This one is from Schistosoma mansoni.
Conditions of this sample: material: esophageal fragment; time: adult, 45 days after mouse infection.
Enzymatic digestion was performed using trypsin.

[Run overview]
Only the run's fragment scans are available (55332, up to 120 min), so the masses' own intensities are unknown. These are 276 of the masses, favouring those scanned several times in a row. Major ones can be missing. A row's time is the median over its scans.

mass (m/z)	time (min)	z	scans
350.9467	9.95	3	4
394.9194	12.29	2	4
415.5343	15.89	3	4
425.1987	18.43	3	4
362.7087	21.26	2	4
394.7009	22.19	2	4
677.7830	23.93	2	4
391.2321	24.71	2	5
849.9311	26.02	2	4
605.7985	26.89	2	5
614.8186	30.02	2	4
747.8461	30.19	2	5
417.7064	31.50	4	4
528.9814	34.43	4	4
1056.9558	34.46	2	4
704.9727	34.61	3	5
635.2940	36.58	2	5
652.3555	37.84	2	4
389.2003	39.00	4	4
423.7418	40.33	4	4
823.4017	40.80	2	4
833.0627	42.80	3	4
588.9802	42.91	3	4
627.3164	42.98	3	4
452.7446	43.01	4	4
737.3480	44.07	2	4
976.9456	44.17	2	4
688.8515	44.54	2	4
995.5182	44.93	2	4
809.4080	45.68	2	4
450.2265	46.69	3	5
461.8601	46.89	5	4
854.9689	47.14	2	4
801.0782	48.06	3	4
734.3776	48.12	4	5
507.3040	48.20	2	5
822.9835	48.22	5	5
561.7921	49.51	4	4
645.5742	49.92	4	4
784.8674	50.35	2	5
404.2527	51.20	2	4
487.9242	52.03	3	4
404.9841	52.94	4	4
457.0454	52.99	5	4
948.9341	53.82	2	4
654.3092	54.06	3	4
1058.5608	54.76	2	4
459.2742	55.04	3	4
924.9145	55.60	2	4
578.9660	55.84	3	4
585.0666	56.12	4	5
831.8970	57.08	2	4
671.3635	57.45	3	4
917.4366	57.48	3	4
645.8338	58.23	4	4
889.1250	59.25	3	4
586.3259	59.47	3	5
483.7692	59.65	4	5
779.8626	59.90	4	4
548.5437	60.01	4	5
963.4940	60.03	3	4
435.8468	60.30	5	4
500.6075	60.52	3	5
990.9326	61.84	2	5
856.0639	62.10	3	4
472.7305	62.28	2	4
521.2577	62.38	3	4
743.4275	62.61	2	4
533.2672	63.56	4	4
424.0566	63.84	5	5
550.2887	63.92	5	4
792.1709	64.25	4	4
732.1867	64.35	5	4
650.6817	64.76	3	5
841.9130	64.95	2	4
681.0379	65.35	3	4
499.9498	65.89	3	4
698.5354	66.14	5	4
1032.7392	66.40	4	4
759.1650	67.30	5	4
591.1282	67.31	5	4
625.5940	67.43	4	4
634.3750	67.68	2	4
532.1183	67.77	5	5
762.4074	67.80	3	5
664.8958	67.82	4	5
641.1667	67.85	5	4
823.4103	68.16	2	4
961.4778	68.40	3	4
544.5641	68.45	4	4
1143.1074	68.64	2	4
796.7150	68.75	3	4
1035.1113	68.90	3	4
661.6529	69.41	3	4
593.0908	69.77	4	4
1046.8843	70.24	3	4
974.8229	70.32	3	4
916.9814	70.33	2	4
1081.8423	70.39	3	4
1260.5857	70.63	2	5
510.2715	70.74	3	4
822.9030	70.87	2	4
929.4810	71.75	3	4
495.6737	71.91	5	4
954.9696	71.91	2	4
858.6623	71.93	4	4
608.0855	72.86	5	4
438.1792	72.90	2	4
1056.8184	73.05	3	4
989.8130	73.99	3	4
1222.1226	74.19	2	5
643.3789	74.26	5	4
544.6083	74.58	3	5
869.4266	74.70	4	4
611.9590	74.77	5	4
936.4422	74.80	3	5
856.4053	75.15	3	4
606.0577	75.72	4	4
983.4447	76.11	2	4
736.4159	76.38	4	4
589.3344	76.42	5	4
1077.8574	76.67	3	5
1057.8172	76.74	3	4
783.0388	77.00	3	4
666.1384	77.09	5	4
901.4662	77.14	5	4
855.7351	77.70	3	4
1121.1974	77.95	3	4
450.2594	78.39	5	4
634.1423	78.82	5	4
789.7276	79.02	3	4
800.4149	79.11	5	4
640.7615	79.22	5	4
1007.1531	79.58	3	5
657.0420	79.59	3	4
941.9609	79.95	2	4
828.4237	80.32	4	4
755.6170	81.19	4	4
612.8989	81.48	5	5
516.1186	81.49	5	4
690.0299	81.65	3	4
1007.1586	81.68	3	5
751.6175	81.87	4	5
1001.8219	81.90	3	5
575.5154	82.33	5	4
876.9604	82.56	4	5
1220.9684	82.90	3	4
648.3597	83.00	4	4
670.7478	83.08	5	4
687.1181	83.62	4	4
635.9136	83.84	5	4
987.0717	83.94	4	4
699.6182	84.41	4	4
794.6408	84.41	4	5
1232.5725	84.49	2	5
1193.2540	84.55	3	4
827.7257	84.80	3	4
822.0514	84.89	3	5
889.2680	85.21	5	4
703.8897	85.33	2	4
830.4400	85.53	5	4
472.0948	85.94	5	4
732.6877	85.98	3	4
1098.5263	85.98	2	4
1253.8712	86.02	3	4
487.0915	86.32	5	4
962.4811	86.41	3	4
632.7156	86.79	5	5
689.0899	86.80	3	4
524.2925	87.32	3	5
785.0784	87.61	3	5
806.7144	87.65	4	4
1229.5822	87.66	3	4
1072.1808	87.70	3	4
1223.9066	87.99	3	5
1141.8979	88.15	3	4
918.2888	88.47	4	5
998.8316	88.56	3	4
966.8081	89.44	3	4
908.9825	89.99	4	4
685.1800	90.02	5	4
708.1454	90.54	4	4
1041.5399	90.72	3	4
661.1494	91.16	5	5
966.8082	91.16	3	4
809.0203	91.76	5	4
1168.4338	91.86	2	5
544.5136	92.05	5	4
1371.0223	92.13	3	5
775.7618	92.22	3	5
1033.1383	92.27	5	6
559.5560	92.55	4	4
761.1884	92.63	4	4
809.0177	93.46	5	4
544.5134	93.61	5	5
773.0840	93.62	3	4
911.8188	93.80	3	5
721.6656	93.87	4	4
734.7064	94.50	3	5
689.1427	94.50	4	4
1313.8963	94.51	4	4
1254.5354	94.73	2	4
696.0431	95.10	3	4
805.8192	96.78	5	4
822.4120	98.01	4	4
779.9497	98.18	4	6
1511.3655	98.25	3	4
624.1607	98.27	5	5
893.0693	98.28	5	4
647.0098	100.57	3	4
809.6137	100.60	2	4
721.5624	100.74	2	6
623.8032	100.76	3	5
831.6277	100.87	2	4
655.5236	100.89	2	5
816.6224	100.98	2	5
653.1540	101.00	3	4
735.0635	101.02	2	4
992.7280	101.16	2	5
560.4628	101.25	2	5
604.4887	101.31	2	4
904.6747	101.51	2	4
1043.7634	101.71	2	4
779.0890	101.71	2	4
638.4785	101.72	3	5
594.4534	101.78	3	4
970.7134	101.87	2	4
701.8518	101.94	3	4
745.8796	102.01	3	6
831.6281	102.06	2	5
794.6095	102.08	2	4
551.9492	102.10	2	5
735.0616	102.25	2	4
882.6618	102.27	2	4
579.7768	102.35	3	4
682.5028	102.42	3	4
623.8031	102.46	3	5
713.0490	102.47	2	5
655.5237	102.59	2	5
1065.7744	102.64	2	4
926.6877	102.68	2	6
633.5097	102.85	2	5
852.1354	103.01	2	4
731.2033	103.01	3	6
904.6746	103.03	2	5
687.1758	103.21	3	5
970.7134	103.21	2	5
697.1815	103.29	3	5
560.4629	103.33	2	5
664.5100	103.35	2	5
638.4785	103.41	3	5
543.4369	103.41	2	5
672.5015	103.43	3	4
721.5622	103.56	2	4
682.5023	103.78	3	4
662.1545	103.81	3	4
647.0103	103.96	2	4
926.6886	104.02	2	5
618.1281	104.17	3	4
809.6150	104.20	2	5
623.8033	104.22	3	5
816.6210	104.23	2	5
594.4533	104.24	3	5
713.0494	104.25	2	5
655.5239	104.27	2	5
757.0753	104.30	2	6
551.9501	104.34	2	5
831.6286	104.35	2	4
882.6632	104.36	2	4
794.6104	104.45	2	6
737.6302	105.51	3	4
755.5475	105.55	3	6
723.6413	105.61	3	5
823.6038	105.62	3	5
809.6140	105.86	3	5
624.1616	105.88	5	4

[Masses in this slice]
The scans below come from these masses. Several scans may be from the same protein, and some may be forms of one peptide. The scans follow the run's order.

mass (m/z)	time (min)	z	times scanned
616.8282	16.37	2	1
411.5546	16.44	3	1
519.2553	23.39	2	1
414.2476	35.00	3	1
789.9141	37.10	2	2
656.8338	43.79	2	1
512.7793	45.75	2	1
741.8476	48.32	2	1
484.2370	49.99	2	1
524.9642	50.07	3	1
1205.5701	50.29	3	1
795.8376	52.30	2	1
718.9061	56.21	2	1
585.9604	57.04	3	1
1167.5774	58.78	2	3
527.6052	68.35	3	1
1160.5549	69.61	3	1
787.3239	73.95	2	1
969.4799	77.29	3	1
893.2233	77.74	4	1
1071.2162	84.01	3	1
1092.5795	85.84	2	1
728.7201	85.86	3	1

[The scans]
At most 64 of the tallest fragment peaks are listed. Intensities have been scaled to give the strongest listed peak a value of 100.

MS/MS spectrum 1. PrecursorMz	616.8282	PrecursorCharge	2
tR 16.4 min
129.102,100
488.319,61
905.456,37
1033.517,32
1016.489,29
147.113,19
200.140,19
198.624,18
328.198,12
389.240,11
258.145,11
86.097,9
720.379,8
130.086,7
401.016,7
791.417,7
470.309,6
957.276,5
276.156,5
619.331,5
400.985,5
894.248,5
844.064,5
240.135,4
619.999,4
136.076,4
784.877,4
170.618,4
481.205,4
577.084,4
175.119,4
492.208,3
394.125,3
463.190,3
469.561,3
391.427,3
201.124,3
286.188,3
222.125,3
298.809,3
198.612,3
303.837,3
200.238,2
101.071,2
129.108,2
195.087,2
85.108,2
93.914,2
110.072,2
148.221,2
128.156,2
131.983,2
Leading candidate: AKQNATTEIEK (almost certain, 99%)
Protein: Proteasome subunit alpha type-3 (G4VHX9)
Explained peaks: 129.102 [y1-H2O], 905.456 [y8], 1033.517 [y9], 1016.489 [y9-NH3], 147.113 [y1], 200.140 [b2], 328.198 [b3], 389.240 [y3], 258.145 [y2-H2O], 86.097 [immonium L/I], 720.379 [y6], 130.086 [y1-NH3], 791.417 [y7], 276.156 [y2], 619.331 [y5], 101.071 [immonium Q]

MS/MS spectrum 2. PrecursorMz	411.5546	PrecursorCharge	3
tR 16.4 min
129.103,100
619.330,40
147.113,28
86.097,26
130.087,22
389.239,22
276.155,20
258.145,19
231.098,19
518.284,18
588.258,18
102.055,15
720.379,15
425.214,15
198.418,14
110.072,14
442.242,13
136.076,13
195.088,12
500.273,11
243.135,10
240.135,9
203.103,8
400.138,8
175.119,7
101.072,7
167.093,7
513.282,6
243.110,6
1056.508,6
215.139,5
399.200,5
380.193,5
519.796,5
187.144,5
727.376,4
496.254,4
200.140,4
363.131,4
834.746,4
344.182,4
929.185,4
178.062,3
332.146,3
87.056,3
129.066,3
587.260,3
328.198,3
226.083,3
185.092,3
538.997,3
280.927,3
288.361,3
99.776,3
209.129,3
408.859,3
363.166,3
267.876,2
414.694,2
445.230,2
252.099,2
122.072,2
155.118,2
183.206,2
The same neutral mass as scan 1, in a different charge state and at about the same time. Recurring here: scan 1's b2, b3, y1, y2, y3, y5 and y6.
Leading candidate: AKQNATTEIEK (almost certain, 99%)
Protein: Proteasome subunit alpha type-3 (G4VHX9)
Explained peaks: 129.103 [y1-H2O], 619.330 [y5], 147.113 [y1], 86.097 [immonium L/I], 130.087 [y1-NH3], 389.239 [y3], 276.155 [y2], 258.145 [y2-H2O], 231.098 [internal TE], 518.284 [y4], 102.055 [immonium E], 720.379 [y6], 425.214 [b4-NH3], 442.242 [b4], 500.273 [y4-H2O], 243.135 [internal EI], 203.103 [internal TT], 101.072 [immonium Q], 513.282 [b5], 243.110 [internal QN], 215.139 [internal EI-CO], 496.254 [b5-NH3], 200.140 [b2], 344.182 [internal TEI], 332.146 [internal TTE], 87.056 [immonium N], 328.198 [b3], 185.092 [internal TT-H2O], 445.230 [internal TTEI]

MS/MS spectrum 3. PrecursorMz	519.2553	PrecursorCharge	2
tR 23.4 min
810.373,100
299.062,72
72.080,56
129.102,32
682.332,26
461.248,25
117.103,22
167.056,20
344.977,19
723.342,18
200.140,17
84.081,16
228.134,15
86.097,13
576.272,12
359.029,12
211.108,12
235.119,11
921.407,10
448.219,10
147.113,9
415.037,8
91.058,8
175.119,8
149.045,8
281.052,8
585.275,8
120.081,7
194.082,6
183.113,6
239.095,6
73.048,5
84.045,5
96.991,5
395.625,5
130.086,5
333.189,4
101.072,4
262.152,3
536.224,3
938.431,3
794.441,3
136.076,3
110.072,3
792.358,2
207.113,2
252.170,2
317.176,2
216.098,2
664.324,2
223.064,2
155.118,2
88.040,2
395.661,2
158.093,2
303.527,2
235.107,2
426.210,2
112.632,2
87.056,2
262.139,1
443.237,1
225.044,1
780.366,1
Leading candidate: VQSFDQASR (almost certain, 99%)
Protein: Formin binding protein and related proteins (A0A3Q0KHD4)
Explained peaks: 810.373 [y7], 72.080 [immonium V], 461.248 [y4], 723.342 [y6], 200.140 [a2], 228.134 [b2], 576.272 [y5], 211.108 [b2-NH3], 921.407 [y8-NH3], 175.119 [y1], 120.081 [immonium F], 84.045 [immonium Q-NH3], 333.189 [y3], 101.072 [immonium Q], 262.152 [y2], 938.431 [y8], 792.358 [y7-H2O], 207.113 [internal SF-CO], 216.098 [internal QS], 88.040 [immonium D], 158.093 [y1-NH3], 235.107 [internal SF], 443.237 [y4-H2O]

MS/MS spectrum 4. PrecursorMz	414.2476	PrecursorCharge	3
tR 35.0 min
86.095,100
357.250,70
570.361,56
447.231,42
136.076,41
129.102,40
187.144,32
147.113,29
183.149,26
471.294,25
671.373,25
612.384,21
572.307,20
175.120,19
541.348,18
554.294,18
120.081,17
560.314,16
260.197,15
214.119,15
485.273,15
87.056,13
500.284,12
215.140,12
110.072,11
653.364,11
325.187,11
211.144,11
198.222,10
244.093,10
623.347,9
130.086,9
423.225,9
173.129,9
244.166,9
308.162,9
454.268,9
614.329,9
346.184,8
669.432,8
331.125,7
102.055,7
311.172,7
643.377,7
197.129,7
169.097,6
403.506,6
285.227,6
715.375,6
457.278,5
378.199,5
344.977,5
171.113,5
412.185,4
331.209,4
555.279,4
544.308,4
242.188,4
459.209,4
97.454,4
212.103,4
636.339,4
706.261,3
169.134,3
Leading candidate: KLNESVVNPLK (almost certain, 99%)
Protein: Formin binding protein and related proteins (A0A3Q0KHD4)
Explained peaks: 86.095 [immonium L/I], 357.250 [y3], 570.361 [y5], 129.102 [y1-H2O], 147.113 [y1], 183.149 [internal PL-CO], 471.294 [y4], 671.373 [b6], 572.307 [b5], 554.294 [b5-H2O], 260.197 [y2], 214.119 [internal VN], 485.273 [b4], 87.056 [immonium N], 500.284 [y9++], 653.364 [b6-H2O], 325.187 [internal NPL], 211.144 [internal PL], 244.093 [internal NE], 130.086 [y1-NH3], 454.268 [y4-NH3], 669.432 [y6], 331.125 [internal NES], 102.055 [immonium E], 311.172 [internal VNP], 643.377 [a6], 457.278 [a4], 555.279 [b5-NH3], 544.308 [a5], 242.188 [b2], 212.103 [internal NP]

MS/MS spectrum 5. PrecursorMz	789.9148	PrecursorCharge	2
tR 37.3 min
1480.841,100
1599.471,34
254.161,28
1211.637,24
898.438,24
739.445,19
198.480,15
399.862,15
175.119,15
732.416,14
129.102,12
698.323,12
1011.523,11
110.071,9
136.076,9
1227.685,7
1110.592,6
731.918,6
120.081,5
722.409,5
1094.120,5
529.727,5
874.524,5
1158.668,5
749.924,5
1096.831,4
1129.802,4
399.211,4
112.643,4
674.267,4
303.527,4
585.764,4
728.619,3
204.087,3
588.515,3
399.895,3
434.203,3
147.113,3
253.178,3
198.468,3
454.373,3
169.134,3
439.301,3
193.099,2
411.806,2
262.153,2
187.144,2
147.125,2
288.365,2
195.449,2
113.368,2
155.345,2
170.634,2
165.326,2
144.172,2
Leading candidate: NGPVTVITVPSDHSR (almost certain, 99%)
Protein: Expressed conserved protein (G4LX32)
Explained peaks: 1211.637 [y11], 898.438 [y8], 175.119 [y1], 698.323 [y6], 1011.523 [y9], 110.071 [immonium H], 1110.592 [y10], 399.211 [y3], 262.153 [y2]

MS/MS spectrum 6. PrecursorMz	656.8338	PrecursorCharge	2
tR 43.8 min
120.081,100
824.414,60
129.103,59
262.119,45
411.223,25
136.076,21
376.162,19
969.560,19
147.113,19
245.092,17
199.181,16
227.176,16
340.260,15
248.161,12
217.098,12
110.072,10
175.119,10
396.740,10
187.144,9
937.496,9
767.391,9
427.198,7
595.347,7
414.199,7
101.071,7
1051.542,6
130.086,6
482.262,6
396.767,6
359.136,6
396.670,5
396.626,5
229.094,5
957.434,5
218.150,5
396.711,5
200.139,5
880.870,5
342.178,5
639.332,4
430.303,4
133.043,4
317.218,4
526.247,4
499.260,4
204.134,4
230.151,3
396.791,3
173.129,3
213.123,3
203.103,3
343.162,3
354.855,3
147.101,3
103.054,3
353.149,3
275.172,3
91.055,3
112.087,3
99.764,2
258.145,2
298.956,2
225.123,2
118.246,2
Leading candidate: FNNLGGDLAYTK (almost certain, 99%)
Protein: Formin binding protein and related proteins (A0A3Q0KHD4)
Explained peaks: 120.081 [immonium F], 824.414 [y8], 129.103 [y1-H2O], 262.119 [b2], 411.223 [y3], 136.076 [immonium Y], 376.162 [b3], 147.113 [y1], 245.092 [b2-NH3], 248.161 [y2], 937.496 [y9], 767.391 [y7], 595.347 [y5], 1051.542 [y10], 130.086 [y1-NH3], 482.262 [y4], 359.136 [b3-NH3], 229.094 [internal NN], 342.178 [internal NNL], 230.151 [y2-H2O], 343.162 [internal LGGD]

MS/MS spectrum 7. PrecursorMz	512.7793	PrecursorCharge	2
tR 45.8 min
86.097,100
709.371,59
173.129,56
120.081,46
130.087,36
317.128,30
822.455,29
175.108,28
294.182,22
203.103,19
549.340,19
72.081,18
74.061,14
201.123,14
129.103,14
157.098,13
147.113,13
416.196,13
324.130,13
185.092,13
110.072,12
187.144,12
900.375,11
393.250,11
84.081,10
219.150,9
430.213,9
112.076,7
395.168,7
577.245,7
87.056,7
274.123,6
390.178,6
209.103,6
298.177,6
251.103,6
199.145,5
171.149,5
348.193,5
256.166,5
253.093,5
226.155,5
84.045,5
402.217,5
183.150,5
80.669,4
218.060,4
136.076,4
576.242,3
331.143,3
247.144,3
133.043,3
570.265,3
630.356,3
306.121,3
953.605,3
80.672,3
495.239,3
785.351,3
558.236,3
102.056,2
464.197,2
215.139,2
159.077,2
Leading candidate: unidentified

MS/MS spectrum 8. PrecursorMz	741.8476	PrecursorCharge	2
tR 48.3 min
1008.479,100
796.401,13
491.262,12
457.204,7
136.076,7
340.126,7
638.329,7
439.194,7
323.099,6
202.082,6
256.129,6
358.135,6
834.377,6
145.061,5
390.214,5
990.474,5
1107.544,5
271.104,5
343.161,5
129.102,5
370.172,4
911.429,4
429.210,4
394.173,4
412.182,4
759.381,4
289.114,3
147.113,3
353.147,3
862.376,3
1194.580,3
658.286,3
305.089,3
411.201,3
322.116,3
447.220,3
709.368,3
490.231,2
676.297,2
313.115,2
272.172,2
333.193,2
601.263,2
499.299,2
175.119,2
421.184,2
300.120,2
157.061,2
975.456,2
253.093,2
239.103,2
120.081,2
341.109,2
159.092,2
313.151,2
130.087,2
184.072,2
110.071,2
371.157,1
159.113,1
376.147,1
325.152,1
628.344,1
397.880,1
Leading candidate: SGGSSVPDSAFTGWK (almost certain, 99%)
Protein: ATP synthase F0 subunit 8 (c6091_g2_i1, A0A146MGC6)
Explained peaks: 1008.479 [y9], 796.401 [y7], 491.262 [y4], 457.204 [b6-H2O], 638.329 [y5], 202.082 [b3], 358.135 [b5-H2O], 145.061 [b2], 390.214 [y3], 990.474 [y9-H2O], 1107.544 [y10], 271.104 [b4-H2O], 129.102 [y1-H2O], 911.429 [y8], 289.114 [b4], 147.113 [y1], 1194.580 [y11], 709.368 [y6], 333.193 [y2], 300.120 [internal PDS], 120.081 [immonium F], 159.092 [immonium W], 130.087 [y1-NH3], 184.072 [b3-H2O], 371.157 [internal PDSA], 376.147 [b5]

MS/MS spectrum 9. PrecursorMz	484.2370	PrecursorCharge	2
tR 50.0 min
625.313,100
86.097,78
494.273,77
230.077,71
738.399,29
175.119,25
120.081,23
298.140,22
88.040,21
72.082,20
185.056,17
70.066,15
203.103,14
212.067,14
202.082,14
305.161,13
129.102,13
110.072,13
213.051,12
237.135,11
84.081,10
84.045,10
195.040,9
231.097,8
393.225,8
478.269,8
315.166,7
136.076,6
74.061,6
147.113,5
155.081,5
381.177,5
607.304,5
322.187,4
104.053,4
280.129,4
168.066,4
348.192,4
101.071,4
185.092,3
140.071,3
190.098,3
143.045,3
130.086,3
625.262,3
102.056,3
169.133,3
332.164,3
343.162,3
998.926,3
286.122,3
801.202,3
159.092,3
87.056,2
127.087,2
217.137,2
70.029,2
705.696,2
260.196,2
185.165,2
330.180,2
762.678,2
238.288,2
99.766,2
Leading candidate: DNIMTAFR (almost certain, 99%)
Protein: RNA helicase (A0A3Q0KS67)
Explained peaks: 625.313 [y5], 86.097 [immonium L/I], 494.273 [y4], 230.077 [b2], 738.399 [y6], 175.119 [y1], 120.081 [immonium F], 88.040 [a1], 212.067 [b2-H2O], 202.082 [a2], 305.161 [y2-NH3], 213.051 [b2-NH3], 393.225 [y3], 315.166 [a3], 74.061 [immonium T], 607.304 [y5-H2O], 322.187 [y2], 104.053 [immonium M], 343.162 [b3], 87.056 [immonium N]

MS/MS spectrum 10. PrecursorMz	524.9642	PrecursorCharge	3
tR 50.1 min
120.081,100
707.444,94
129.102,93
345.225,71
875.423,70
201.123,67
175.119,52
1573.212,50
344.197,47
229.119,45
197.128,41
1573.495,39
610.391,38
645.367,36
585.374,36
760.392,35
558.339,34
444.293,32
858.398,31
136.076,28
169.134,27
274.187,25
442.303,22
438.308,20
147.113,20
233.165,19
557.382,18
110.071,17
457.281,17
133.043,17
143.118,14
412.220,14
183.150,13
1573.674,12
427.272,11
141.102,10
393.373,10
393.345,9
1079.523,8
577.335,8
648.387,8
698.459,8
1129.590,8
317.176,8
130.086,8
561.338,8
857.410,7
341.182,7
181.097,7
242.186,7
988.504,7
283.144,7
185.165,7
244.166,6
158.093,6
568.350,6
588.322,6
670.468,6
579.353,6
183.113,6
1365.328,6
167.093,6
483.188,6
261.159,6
Leading candidate: KLPVFIDDSNVAVR (almost certain, 99%)
Protein: mannosyl-oligosaccharide 1,3-1,6-alpha-mannosidase (A0A3Q0KNR2)
Explained peaks: 120.081 [immonium F], 345.225 [y3], 875.423 [y8], 175.119 [y1], 344.197 [internal PVF], 645.367 [y6], 585.374 [b5], 760.392 [y7], 558.339 [y5], 444.293 [y4], 858.398 [y8-NH3], 274.187 [y2], 438.308 [b4], 557.382 [a5], 457.281 [internal LPVF], 412.220 [y11+++], 698.459 [b6], 1129.590 [b10], 857.410 [y8-H2O], 242.186 [b2], 988.504 [y9], 158.093 [y1-NH3], 568.350 [b5-NH3], 670.468 [a6]

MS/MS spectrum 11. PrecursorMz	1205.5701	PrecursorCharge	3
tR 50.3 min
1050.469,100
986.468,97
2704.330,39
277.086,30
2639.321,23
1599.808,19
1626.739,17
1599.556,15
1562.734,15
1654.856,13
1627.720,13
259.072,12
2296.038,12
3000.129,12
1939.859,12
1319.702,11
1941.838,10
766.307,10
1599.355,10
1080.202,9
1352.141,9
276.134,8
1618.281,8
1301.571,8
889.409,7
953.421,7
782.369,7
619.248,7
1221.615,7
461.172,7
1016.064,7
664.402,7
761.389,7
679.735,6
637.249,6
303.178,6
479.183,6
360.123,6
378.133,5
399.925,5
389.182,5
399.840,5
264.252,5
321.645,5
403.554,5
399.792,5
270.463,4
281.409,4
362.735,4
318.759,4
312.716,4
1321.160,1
Leading candidate: M(ox)ETTGTFQPTPGSPIIVNTPVENHPPM(ox)NYEQR (highly likely, 90%)
Protein: OCIA domain-containing protein (G4VJT4)
Explained peaks: 1050.469 [y8], 986.468 [y8-CH4SO], 277.086 [b2], 2639.321 [y24-CH4SO], 1626.739 [y13], 1562.734 [y13-CH4SO], 259.072 [b2-H2O], 766.307 [b7-H2O], 1301.571 [y10], 953.421 [y7], 619.248 [b6-H2O], 461.172 [b4-H2O], 637.249 [b6], 303.178 [y2], 479.183 [b4], 360.123 [b3-H2O], 378.133 [b3]

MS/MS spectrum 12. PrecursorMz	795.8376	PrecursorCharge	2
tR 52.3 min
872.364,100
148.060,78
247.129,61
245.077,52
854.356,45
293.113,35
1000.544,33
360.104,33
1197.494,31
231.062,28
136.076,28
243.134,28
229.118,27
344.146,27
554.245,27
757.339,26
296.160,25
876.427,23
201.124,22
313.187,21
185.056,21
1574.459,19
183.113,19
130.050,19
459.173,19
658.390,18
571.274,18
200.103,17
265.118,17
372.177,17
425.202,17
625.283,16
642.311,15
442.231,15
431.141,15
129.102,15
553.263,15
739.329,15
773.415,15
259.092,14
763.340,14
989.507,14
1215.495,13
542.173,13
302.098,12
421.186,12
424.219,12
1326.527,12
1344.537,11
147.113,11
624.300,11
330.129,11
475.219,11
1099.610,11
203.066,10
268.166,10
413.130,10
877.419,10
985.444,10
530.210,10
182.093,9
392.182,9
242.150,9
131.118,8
Leading candidate: QALEEADDLDDEVE (almost certain, 99%)
Protein: Proteasome subunit alpha type-3 (G4VHX9)
Explained peaks: 872.364 [b8], 148.060 [y1], 247.129 [y2], 245.077 [internal DE], 854.356 [b8-H2O], 360.104 [internal DDE], 1197.494 [b11-H2O], 231.062 [internal DD], 243.134 [internal LE], 229.118 [y2-H2O], 344.146 [internal DDL], 554.245 [b5-NH3], 757.339 [b7], 296.160 [b3-NH3], 313.187 [b3], 130.050 [y1-H2O], 459.173 [internal DDLD], 571.274 [b5], 200.103 [b2], 372.177 [internal LEE], 425.202 [b4-NH3], 625.283 [b6-NH3], 642.311 [b6], 442.231 [b4], 431.141 [internal EADD], 553.263 [b5-H2O], 739.329 [b7-H2O], 259.092 [internal EE], 1215.495 [b11], 302.098 [internal ADD], 424.219 [b4-H2O], 1326.527 [b12-H2O], 1344.537 [b12], 624.300 [b6-H2O], 330.129 [internal EEA], 203.066 [internal DD-CO], 985.444 [b9], 182.093 [b2-H2O]

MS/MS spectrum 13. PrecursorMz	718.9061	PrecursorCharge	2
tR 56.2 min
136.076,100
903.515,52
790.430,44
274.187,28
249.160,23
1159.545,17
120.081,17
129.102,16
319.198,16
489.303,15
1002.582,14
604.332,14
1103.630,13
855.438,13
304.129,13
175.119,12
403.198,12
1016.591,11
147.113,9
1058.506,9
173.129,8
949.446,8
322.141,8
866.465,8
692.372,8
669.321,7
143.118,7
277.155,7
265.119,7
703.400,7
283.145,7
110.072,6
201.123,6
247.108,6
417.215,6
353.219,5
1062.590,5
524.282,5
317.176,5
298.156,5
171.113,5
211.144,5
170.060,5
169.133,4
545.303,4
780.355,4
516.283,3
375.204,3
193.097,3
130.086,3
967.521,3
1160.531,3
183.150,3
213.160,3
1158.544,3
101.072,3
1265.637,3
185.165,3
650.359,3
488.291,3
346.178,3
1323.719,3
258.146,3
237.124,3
Leading candidate: IGYTVISVDGITAK (almost certain, 99%)
Protein: Trafficking protein particle complex subunit (G4M0U2)
Explained peaks: 136.076 [immonium Y], 903.515 [y9], 790.430 [y8], 129.102 [y1-H2O], 319.198 [y3], 489.303 [y5], 1002.582 [y10], 604.332 [y6], 1103.630 [y11], 304.129 [internal GYT-H2O], 147.113 [y1], 322.141 [internal GYT], 143.118 [a2], 265.119 [internal YT], 703.400 [y7], 201.123 [y2-NH3], 247.108 [internal YT-H2O], 417.215 [b4-H2O], 171.113 [b2], 516.283 [b5-H2O], 130.086 [y1-NH3], 213.160 [internal VI], 185.165 [internal VI-CO], 1323.719 [y13], 237.124 [internal YT-CO]
Apparently also in the isolation window: LYTSDYFGVDVR [z=2] - 175.119 [y1], 274.187 [y2], 277.155 [b2], 545.303 [y5], 692.372 [y6], 855.438 [y7], 1158.544 [y10]

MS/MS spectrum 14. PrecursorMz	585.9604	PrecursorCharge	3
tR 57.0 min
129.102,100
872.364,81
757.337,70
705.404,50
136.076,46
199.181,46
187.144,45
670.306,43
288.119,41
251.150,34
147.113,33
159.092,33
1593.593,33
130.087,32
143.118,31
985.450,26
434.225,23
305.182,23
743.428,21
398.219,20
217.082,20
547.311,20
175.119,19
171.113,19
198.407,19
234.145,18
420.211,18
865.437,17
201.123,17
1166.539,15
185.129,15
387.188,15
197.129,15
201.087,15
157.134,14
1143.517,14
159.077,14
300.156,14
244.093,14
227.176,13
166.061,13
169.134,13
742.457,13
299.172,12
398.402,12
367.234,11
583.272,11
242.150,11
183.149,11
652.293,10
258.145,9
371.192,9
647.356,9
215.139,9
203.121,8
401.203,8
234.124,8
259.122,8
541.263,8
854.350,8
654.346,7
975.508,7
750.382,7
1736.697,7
Leading candidate: LISEAVSALDSSYDSAK (almost certain, 98%)
Protein: Formin binding protein and related proteins (A0A3Q0KHD4)
Explained peaks: 129.102 [y1-H2O], 872.364 [y8], 757.337 [y7], 136.076 [immonium Y], 199.181 [a2], 670.306 [y6], 288.119 [internal SEA], 147.113 [y1], 130.087 [y1-NH3], 985.450 [y9], 305.182 [y3], 420.211 [y4], 201.123 [y2-NH3], 387.188 [internal SEAV], 1143.517 [y11], 300.156 [internal EAV], 227.176 [b2], 583.272 [y5], 652.293 [y6-H2O], 258.145 [internal AVS], 401.203 [internal ISEA], 854.350 [y8-H2O]

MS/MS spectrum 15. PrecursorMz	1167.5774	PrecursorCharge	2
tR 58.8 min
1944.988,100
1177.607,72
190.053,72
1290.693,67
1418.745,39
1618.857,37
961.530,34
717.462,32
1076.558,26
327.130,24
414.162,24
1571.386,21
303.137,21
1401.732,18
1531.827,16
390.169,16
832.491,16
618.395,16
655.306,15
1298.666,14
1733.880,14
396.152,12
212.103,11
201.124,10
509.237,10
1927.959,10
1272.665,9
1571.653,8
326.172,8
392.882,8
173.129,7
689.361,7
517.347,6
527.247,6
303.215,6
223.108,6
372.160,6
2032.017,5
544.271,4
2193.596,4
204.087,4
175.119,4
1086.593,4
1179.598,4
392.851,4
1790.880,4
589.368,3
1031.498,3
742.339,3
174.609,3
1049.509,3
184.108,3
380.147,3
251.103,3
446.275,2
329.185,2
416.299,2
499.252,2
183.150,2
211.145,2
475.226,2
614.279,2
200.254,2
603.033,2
Leading candidate: (ac)-M(ox)LSPNDSLQLTDEDVTTLRK (almost certain, 99%)
Protein: OCIA domain-containing protein (G4VJT4)
Explained peaks: 1944.988 [y17], 1177.607 [y10], 190.053 [b1], 1290.693 [y11], 1418.745 [y12], 1618.857 [y14], 961.530 [y8], 717.462 [y6], 1076.558 [y9], 327.130 [internal PND], 414.162 [internal SPND], 303.137 [b2], 1401.732 [y12-NH3], 1531.827 [y13], 390.169 [b3], 832.491 [y7], 618.395 [y5], 655.306 [internal PNDSLQ], 1733.880 [y15], 212.103 [internal PN], 201.124 [internal LS], 1927.959 [y17-NH3], 1272.665 [y11-H2O], 326.172 [b3-CH4SO], 173.129 [internal LS-CO], 517.347 [y4], 527.247 [internal PNDSL], 303.215 [y2], 372.160 [b3-H2O], 2032.017 [y18], 184.108 [internal PN-CO], 329.185 [internal SLQ], 416.299 [y3]

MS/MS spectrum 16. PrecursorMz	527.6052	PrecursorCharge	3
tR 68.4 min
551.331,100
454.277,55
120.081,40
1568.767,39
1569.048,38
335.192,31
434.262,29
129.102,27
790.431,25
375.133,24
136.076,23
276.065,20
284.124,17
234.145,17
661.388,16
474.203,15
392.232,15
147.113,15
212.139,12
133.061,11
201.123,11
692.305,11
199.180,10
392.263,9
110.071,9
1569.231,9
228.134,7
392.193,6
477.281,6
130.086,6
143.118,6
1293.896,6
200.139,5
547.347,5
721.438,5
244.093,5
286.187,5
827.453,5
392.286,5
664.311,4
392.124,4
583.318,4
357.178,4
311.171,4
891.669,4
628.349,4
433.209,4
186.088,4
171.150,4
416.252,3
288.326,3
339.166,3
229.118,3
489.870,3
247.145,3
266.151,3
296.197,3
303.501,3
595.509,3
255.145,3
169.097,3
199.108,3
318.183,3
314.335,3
Leading candidate: DC(cam)VVFAVENIVTSK (almost certain, 99%)
Protein: Proteasome subunit alpha type-3 (G4VHX9)
Explained peaks: 120.081 [immonium F], 335.192 [y3], 434.262 [y4], 129.102 [y1-H2O], 790.431 [y7], 375.133 [b3], 276.065 [b2], 234.145 [y2], 661.388 [y6], 474.203 [b4], 147.113 [y1], 692.305 [b6], 130.086 [y1-NH3], 547.347 [y5], 664.311 [a6], 357.178 [internal ENI], 416.252 [y4-H2O], 339.166 [internal ENI-H2O], 318.183 [internal VFA]

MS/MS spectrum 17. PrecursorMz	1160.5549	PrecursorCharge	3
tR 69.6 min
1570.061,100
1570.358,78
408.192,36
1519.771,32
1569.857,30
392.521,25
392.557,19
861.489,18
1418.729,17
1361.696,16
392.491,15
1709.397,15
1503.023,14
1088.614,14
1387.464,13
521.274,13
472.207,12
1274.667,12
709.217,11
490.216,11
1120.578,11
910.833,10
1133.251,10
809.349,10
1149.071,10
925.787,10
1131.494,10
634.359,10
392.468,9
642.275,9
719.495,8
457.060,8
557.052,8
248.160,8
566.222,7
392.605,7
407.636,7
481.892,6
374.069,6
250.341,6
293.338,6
Leading candidate: STSDVSTIDFATSSSNTSTATGSDANIVQLLC(cam)TK (highly likely, 90%)
Protein: Translocation protein SEC62 (G4VMU1)
Explained peaks: 408.192 [y3], 1519.771 [y14], 861.489 [y7], 1418.729 [y13], 1361.696 [y12], 1088.614 [y9], 521.274 [y4], 472.207 [b5-H2O], 1274.667 [y11], 490.216 [b5], 634.359 [y5], 248.160 [y2]

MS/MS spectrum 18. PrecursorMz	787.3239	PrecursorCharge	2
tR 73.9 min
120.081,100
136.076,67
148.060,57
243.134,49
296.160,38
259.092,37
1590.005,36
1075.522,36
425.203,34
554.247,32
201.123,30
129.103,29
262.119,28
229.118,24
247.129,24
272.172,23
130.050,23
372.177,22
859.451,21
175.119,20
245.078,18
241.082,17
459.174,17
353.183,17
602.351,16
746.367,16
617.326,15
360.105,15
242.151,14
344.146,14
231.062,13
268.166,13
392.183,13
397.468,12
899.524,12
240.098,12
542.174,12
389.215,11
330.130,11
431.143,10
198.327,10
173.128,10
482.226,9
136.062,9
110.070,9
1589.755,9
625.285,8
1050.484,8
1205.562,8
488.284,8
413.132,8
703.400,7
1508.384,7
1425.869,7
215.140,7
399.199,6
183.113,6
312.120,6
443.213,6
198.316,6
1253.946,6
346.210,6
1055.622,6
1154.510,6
Against scan 12, the neutral mass is about 17.03 Da lighter. Recurring here: scan 12's y1 and y2. Shifted by that mass: scan 12's b3 to 296.160, b4 to 425.203, b5 to 554.247, b6 to 625.285.
Leading candidate: (pyro)-QALEEADDLDDEVE (highly likely, 90%)
Protein: Proteasome subunit alpha type-3 (G4VHX9)
Explained peaks: 148.060 [y1], 296.160 [b3], 425.203 [b4], 554.247 [b5], 229.118 [y2-H2O], 247.129 [y2], 130.050 [y1-H2O], 372.177 [internal LEE], 459.174 [internal DDLD], 360.105 [internal DDE], 344.146 [internal DDL], 268.166 [a3], 330.130 [internal EEA], 431.143 [internal EADD], 625.285 [b6], 312.120 [internal EEA-H2O], 443.213 [internal ALEE]

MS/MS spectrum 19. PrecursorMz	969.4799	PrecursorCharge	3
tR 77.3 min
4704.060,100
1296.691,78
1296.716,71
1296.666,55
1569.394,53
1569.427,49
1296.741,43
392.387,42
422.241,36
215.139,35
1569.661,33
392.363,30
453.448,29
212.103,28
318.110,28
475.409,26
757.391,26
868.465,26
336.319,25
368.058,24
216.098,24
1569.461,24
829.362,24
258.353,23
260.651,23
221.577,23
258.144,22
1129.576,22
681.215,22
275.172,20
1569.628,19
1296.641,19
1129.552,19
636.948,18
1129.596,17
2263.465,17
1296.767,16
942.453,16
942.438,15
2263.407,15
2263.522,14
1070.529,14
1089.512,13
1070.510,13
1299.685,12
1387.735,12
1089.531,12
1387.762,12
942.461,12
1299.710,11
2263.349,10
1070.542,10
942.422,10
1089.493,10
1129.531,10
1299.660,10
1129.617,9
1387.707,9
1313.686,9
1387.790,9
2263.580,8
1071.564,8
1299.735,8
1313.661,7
Leading candidate: SNDDAKPTLFTSQTTAVNFMTTLFQK (highly likely, 90%)
Protein: Translocation protein SEC62 (G4VMU1)
Explained peaks: 422.241 [y3], 868.465 [y7], 829.362 [b8], 258.144 [y2-NH3], 1129.576 [y9], 275.172 [y2], 942.453 [b9], 1089.512 [b10], 1299.685 [y11]

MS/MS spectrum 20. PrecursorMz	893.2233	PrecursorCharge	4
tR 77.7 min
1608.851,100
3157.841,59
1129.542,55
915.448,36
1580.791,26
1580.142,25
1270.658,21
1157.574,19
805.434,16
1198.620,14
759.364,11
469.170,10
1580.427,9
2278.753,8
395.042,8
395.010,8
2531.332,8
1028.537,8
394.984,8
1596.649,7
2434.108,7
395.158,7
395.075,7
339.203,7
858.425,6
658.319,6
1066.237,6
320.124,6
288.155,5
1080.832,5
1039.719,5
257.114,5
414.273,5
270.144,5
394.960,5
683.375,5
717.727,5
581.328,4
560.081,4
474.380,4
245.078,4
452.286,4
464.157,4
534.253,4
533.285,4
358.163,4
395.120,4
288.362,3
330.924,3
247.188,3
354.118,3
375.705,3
Leading candidate: KKPDVDELSSVLTYSSIVPQILEIGVTHEASSK (highly likely, 90%)
Protein: Formin binding protein and related proteins (A0A3Q0KHD4)
Explained peaks: 1608.851 [y15], 915.448 [y9], 1270.658 [y12], 1157.574 [y11], 1198.620 [b11], 759.364 [y7], 1028.537 [y10], 339.203 [internal PQI], 858.425 [y8], 658.319 [y6], 288.155 [internal LSS], 270.144 [internal LSS-H2O], 683.375 [b6], 581.328 [internal PQILE], 452.286 [internal PQIL]

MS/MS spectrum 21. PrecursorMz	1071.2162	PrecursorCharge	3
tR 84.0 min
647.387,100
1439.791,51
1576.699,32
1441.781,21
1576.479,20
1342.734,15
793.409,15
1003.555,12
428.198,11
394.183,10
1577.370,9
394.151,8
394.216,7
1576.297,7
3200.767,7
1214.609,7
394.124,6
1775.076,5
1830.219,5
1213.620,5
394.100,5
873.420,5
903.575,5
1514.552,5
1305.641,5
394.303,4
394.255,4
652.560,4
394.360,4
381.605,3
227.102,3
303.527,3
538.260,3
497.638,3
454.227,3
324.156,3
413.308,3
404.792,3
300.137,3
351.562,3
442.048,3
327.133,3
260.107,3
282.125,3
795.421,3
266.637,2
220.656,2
Leading candidate: no peptide assigned

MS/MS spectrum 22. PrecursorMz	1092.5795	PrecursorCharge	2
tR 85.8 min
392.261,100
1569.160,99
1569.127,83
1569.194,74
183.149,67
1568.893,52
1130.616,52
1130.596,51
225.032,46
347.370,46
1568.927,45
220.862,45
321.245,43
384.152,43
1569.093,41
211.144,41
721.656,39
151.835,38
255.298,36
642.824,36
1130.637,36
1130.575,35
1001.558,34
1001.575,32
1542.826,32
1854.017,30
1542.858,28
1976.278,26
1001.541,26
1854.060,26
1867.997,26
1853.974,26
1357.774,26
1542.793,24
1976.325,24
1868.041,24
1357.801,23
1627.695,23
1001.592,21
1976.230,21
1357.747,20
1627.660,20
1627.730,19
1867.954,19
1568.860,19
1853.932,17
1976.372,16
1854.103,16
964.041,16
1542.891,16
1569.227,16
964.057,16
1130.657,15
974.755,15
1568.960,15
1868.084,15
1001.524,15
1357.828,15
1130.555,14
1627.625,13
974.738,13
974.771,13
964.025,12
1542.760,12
Leading candidate: TNDPITADLIEGLITGSNLAR (about even, 60%); or something unlisted (about even, 40%)
Protein: Phosphodiesterase (A0A3Q0KF67), if the peptide is right
Explained peaks: 1130.616 [y11], 1001.575 [y10], 1854.017 [y18], 1542.858 [y15]

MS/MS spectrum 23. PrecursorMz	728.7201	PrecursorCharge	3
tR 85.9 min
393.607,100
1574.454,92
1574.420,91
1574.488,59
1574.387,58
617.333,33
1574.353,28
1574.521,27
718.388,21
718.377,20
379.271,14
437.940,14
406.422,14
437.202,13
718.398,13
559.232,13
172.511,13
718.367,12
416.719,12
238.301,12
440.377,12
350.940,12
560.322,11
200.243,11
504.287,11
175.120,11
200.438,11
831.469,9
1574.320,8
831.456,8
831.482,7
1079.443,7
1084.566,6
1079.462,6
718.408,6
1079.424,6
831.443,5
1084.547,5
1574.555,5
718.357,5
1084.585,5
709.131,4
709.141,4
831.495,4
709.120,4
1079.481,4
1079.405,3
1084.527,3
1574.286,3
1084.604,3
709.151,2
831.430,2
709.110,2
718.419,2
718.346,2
Leading candidate: TNDPITADLIEGLITGSNLAR (highly likely, 90%)
Protein: Phosphodiesterase (A0A3Q0KF67)
Explained peaks: 617.333 [y6], 718.388 [y7], 560.322 [y5], 175.120 [y1], 831.469 [y8]

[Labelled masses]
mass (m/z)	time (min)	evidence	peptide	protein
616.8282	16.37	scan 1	AKQNATTEIEK	Proteasome subunit alpha type-3 (G4VHX9)
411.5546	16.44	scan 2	AKQNATTEIEK	Proteasome subunit alpha type-3 (G4VHX9)
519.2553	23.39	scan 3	VQSFDQASR	Formin binding protein and related proteins (A0A3Q0KHD4)
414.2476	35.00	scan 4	KLNESVVNPLK	Formin binding protein and related proteins (A0A3Q0KHD4)
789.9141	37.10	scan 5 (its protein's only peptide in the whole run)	NGPVTVITVPSDHSR	Expressed conserved protein (G4LX32) (rests on one peptide)
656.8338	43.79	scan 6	FNNLGGDLAYTK	Formin binding protein and related proteins (A0A3Q0KHD4)
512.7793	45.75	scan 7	not assigned	-
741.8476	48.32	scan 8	SGGSSVPDSAFTGWK	ATP synthase F0 subunit 8 (A0A146MGC6)
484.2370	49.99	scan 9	DNIMTAFR	RNA helicase (A0A3Q0KS67)
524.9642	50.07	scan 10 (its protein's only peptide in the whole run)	KLPVFIDDSNVAVR	mannosyl-oligosaccharide 1,3-1,6-alpha-mannosidase (A0A3Q0KNR2) (rests on one peptide)
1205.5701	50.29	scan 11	M(ox)ETTGTFQPTPGSPIIVNTPVENHPPM(ox)NYEQR	OCIA domain-containing protein (G4VJT4)
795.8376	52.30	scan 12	QALEEADDLDDEVE	Proteasome subunit alpha type-3 (G4VHX9)
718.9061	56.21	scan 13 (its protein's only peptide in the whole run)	IGYTVISVDGITAK	Trafficking protein particle complex subunit (G4M0U2) (rests on one peptide)
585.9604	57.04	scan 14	LISEAVSALDSSYDSAK	Formin binding protein and related proteins (A0A3Q0KHD4)
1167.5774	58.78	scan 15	(ac)-M(ox)LSPNDSLQLTDEDVTTLRK	OCIA domain-containing protein (G4VJT4)
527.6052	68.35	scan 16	DC(cam)VVFAVENIVTSK	Proteasome subunit alpha type-3 (G4VHX9)
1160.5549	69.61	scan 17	STSDVSTIDFATSSSNTSTATGSDANIVQLLC(cam)TK	Translocation protein SEC62 (G4VMU1)
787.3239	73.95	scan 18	(pyro)-QALEEADDLDDEVE	Proteasome subunit alpha type-3 (G4VHX9)
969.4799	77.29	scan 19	SNDDAKPTLFTSQTTAVNFMTTLFQK	Translocation protein SEC62 (G4VMU1)
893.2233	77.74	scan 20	KKPDVDELSSVLTYSSIVPQILEIGVTHEASSK	Formin binding protein and related proteins (A0A3Q0KHD4)
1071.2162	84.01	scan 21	not assigned	-
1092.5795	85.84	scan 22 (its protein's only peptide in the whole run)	TNDPITADLIEGLITGSNLAR (uncertain)	Phosphodiesterase (A0A3Q0KF67), if the peptide is right (rests on one peptide)
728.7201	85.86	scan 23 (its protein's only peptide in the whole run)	TNDPITADLIEGLITGSNLAR	Phosphodiesterase (A0A3Q0KF67) (rests on one peptide)

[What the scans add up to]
- Scans 1, 2, 12, 16 and 18: 3 peptides of Proteasome subunit alpha type-3 (G4VHX9). These scans cover residues 44-57, 168-178 and 241-254 of its 254 residues.
- Scans 3, 4, 6, 14 and 20: 5 peptides of Formin binding protein and related proteins (A0A3Q0KHD4). These scans cover residues 60-103, 180-188, 251-267 and 437-448 of its 580 residues.
- Scans 11 and 15: 2 peptides of OCIA domain-containing protein (G4VJT4). These scans cover residues 1-20 and 99-130 of its 192 residues.
- Scans 17 and 19: 2 peptides of Translocation protein SEC62 (G4VMU1). These scans cover residues 69-94 and 318-351 of its 374 residues.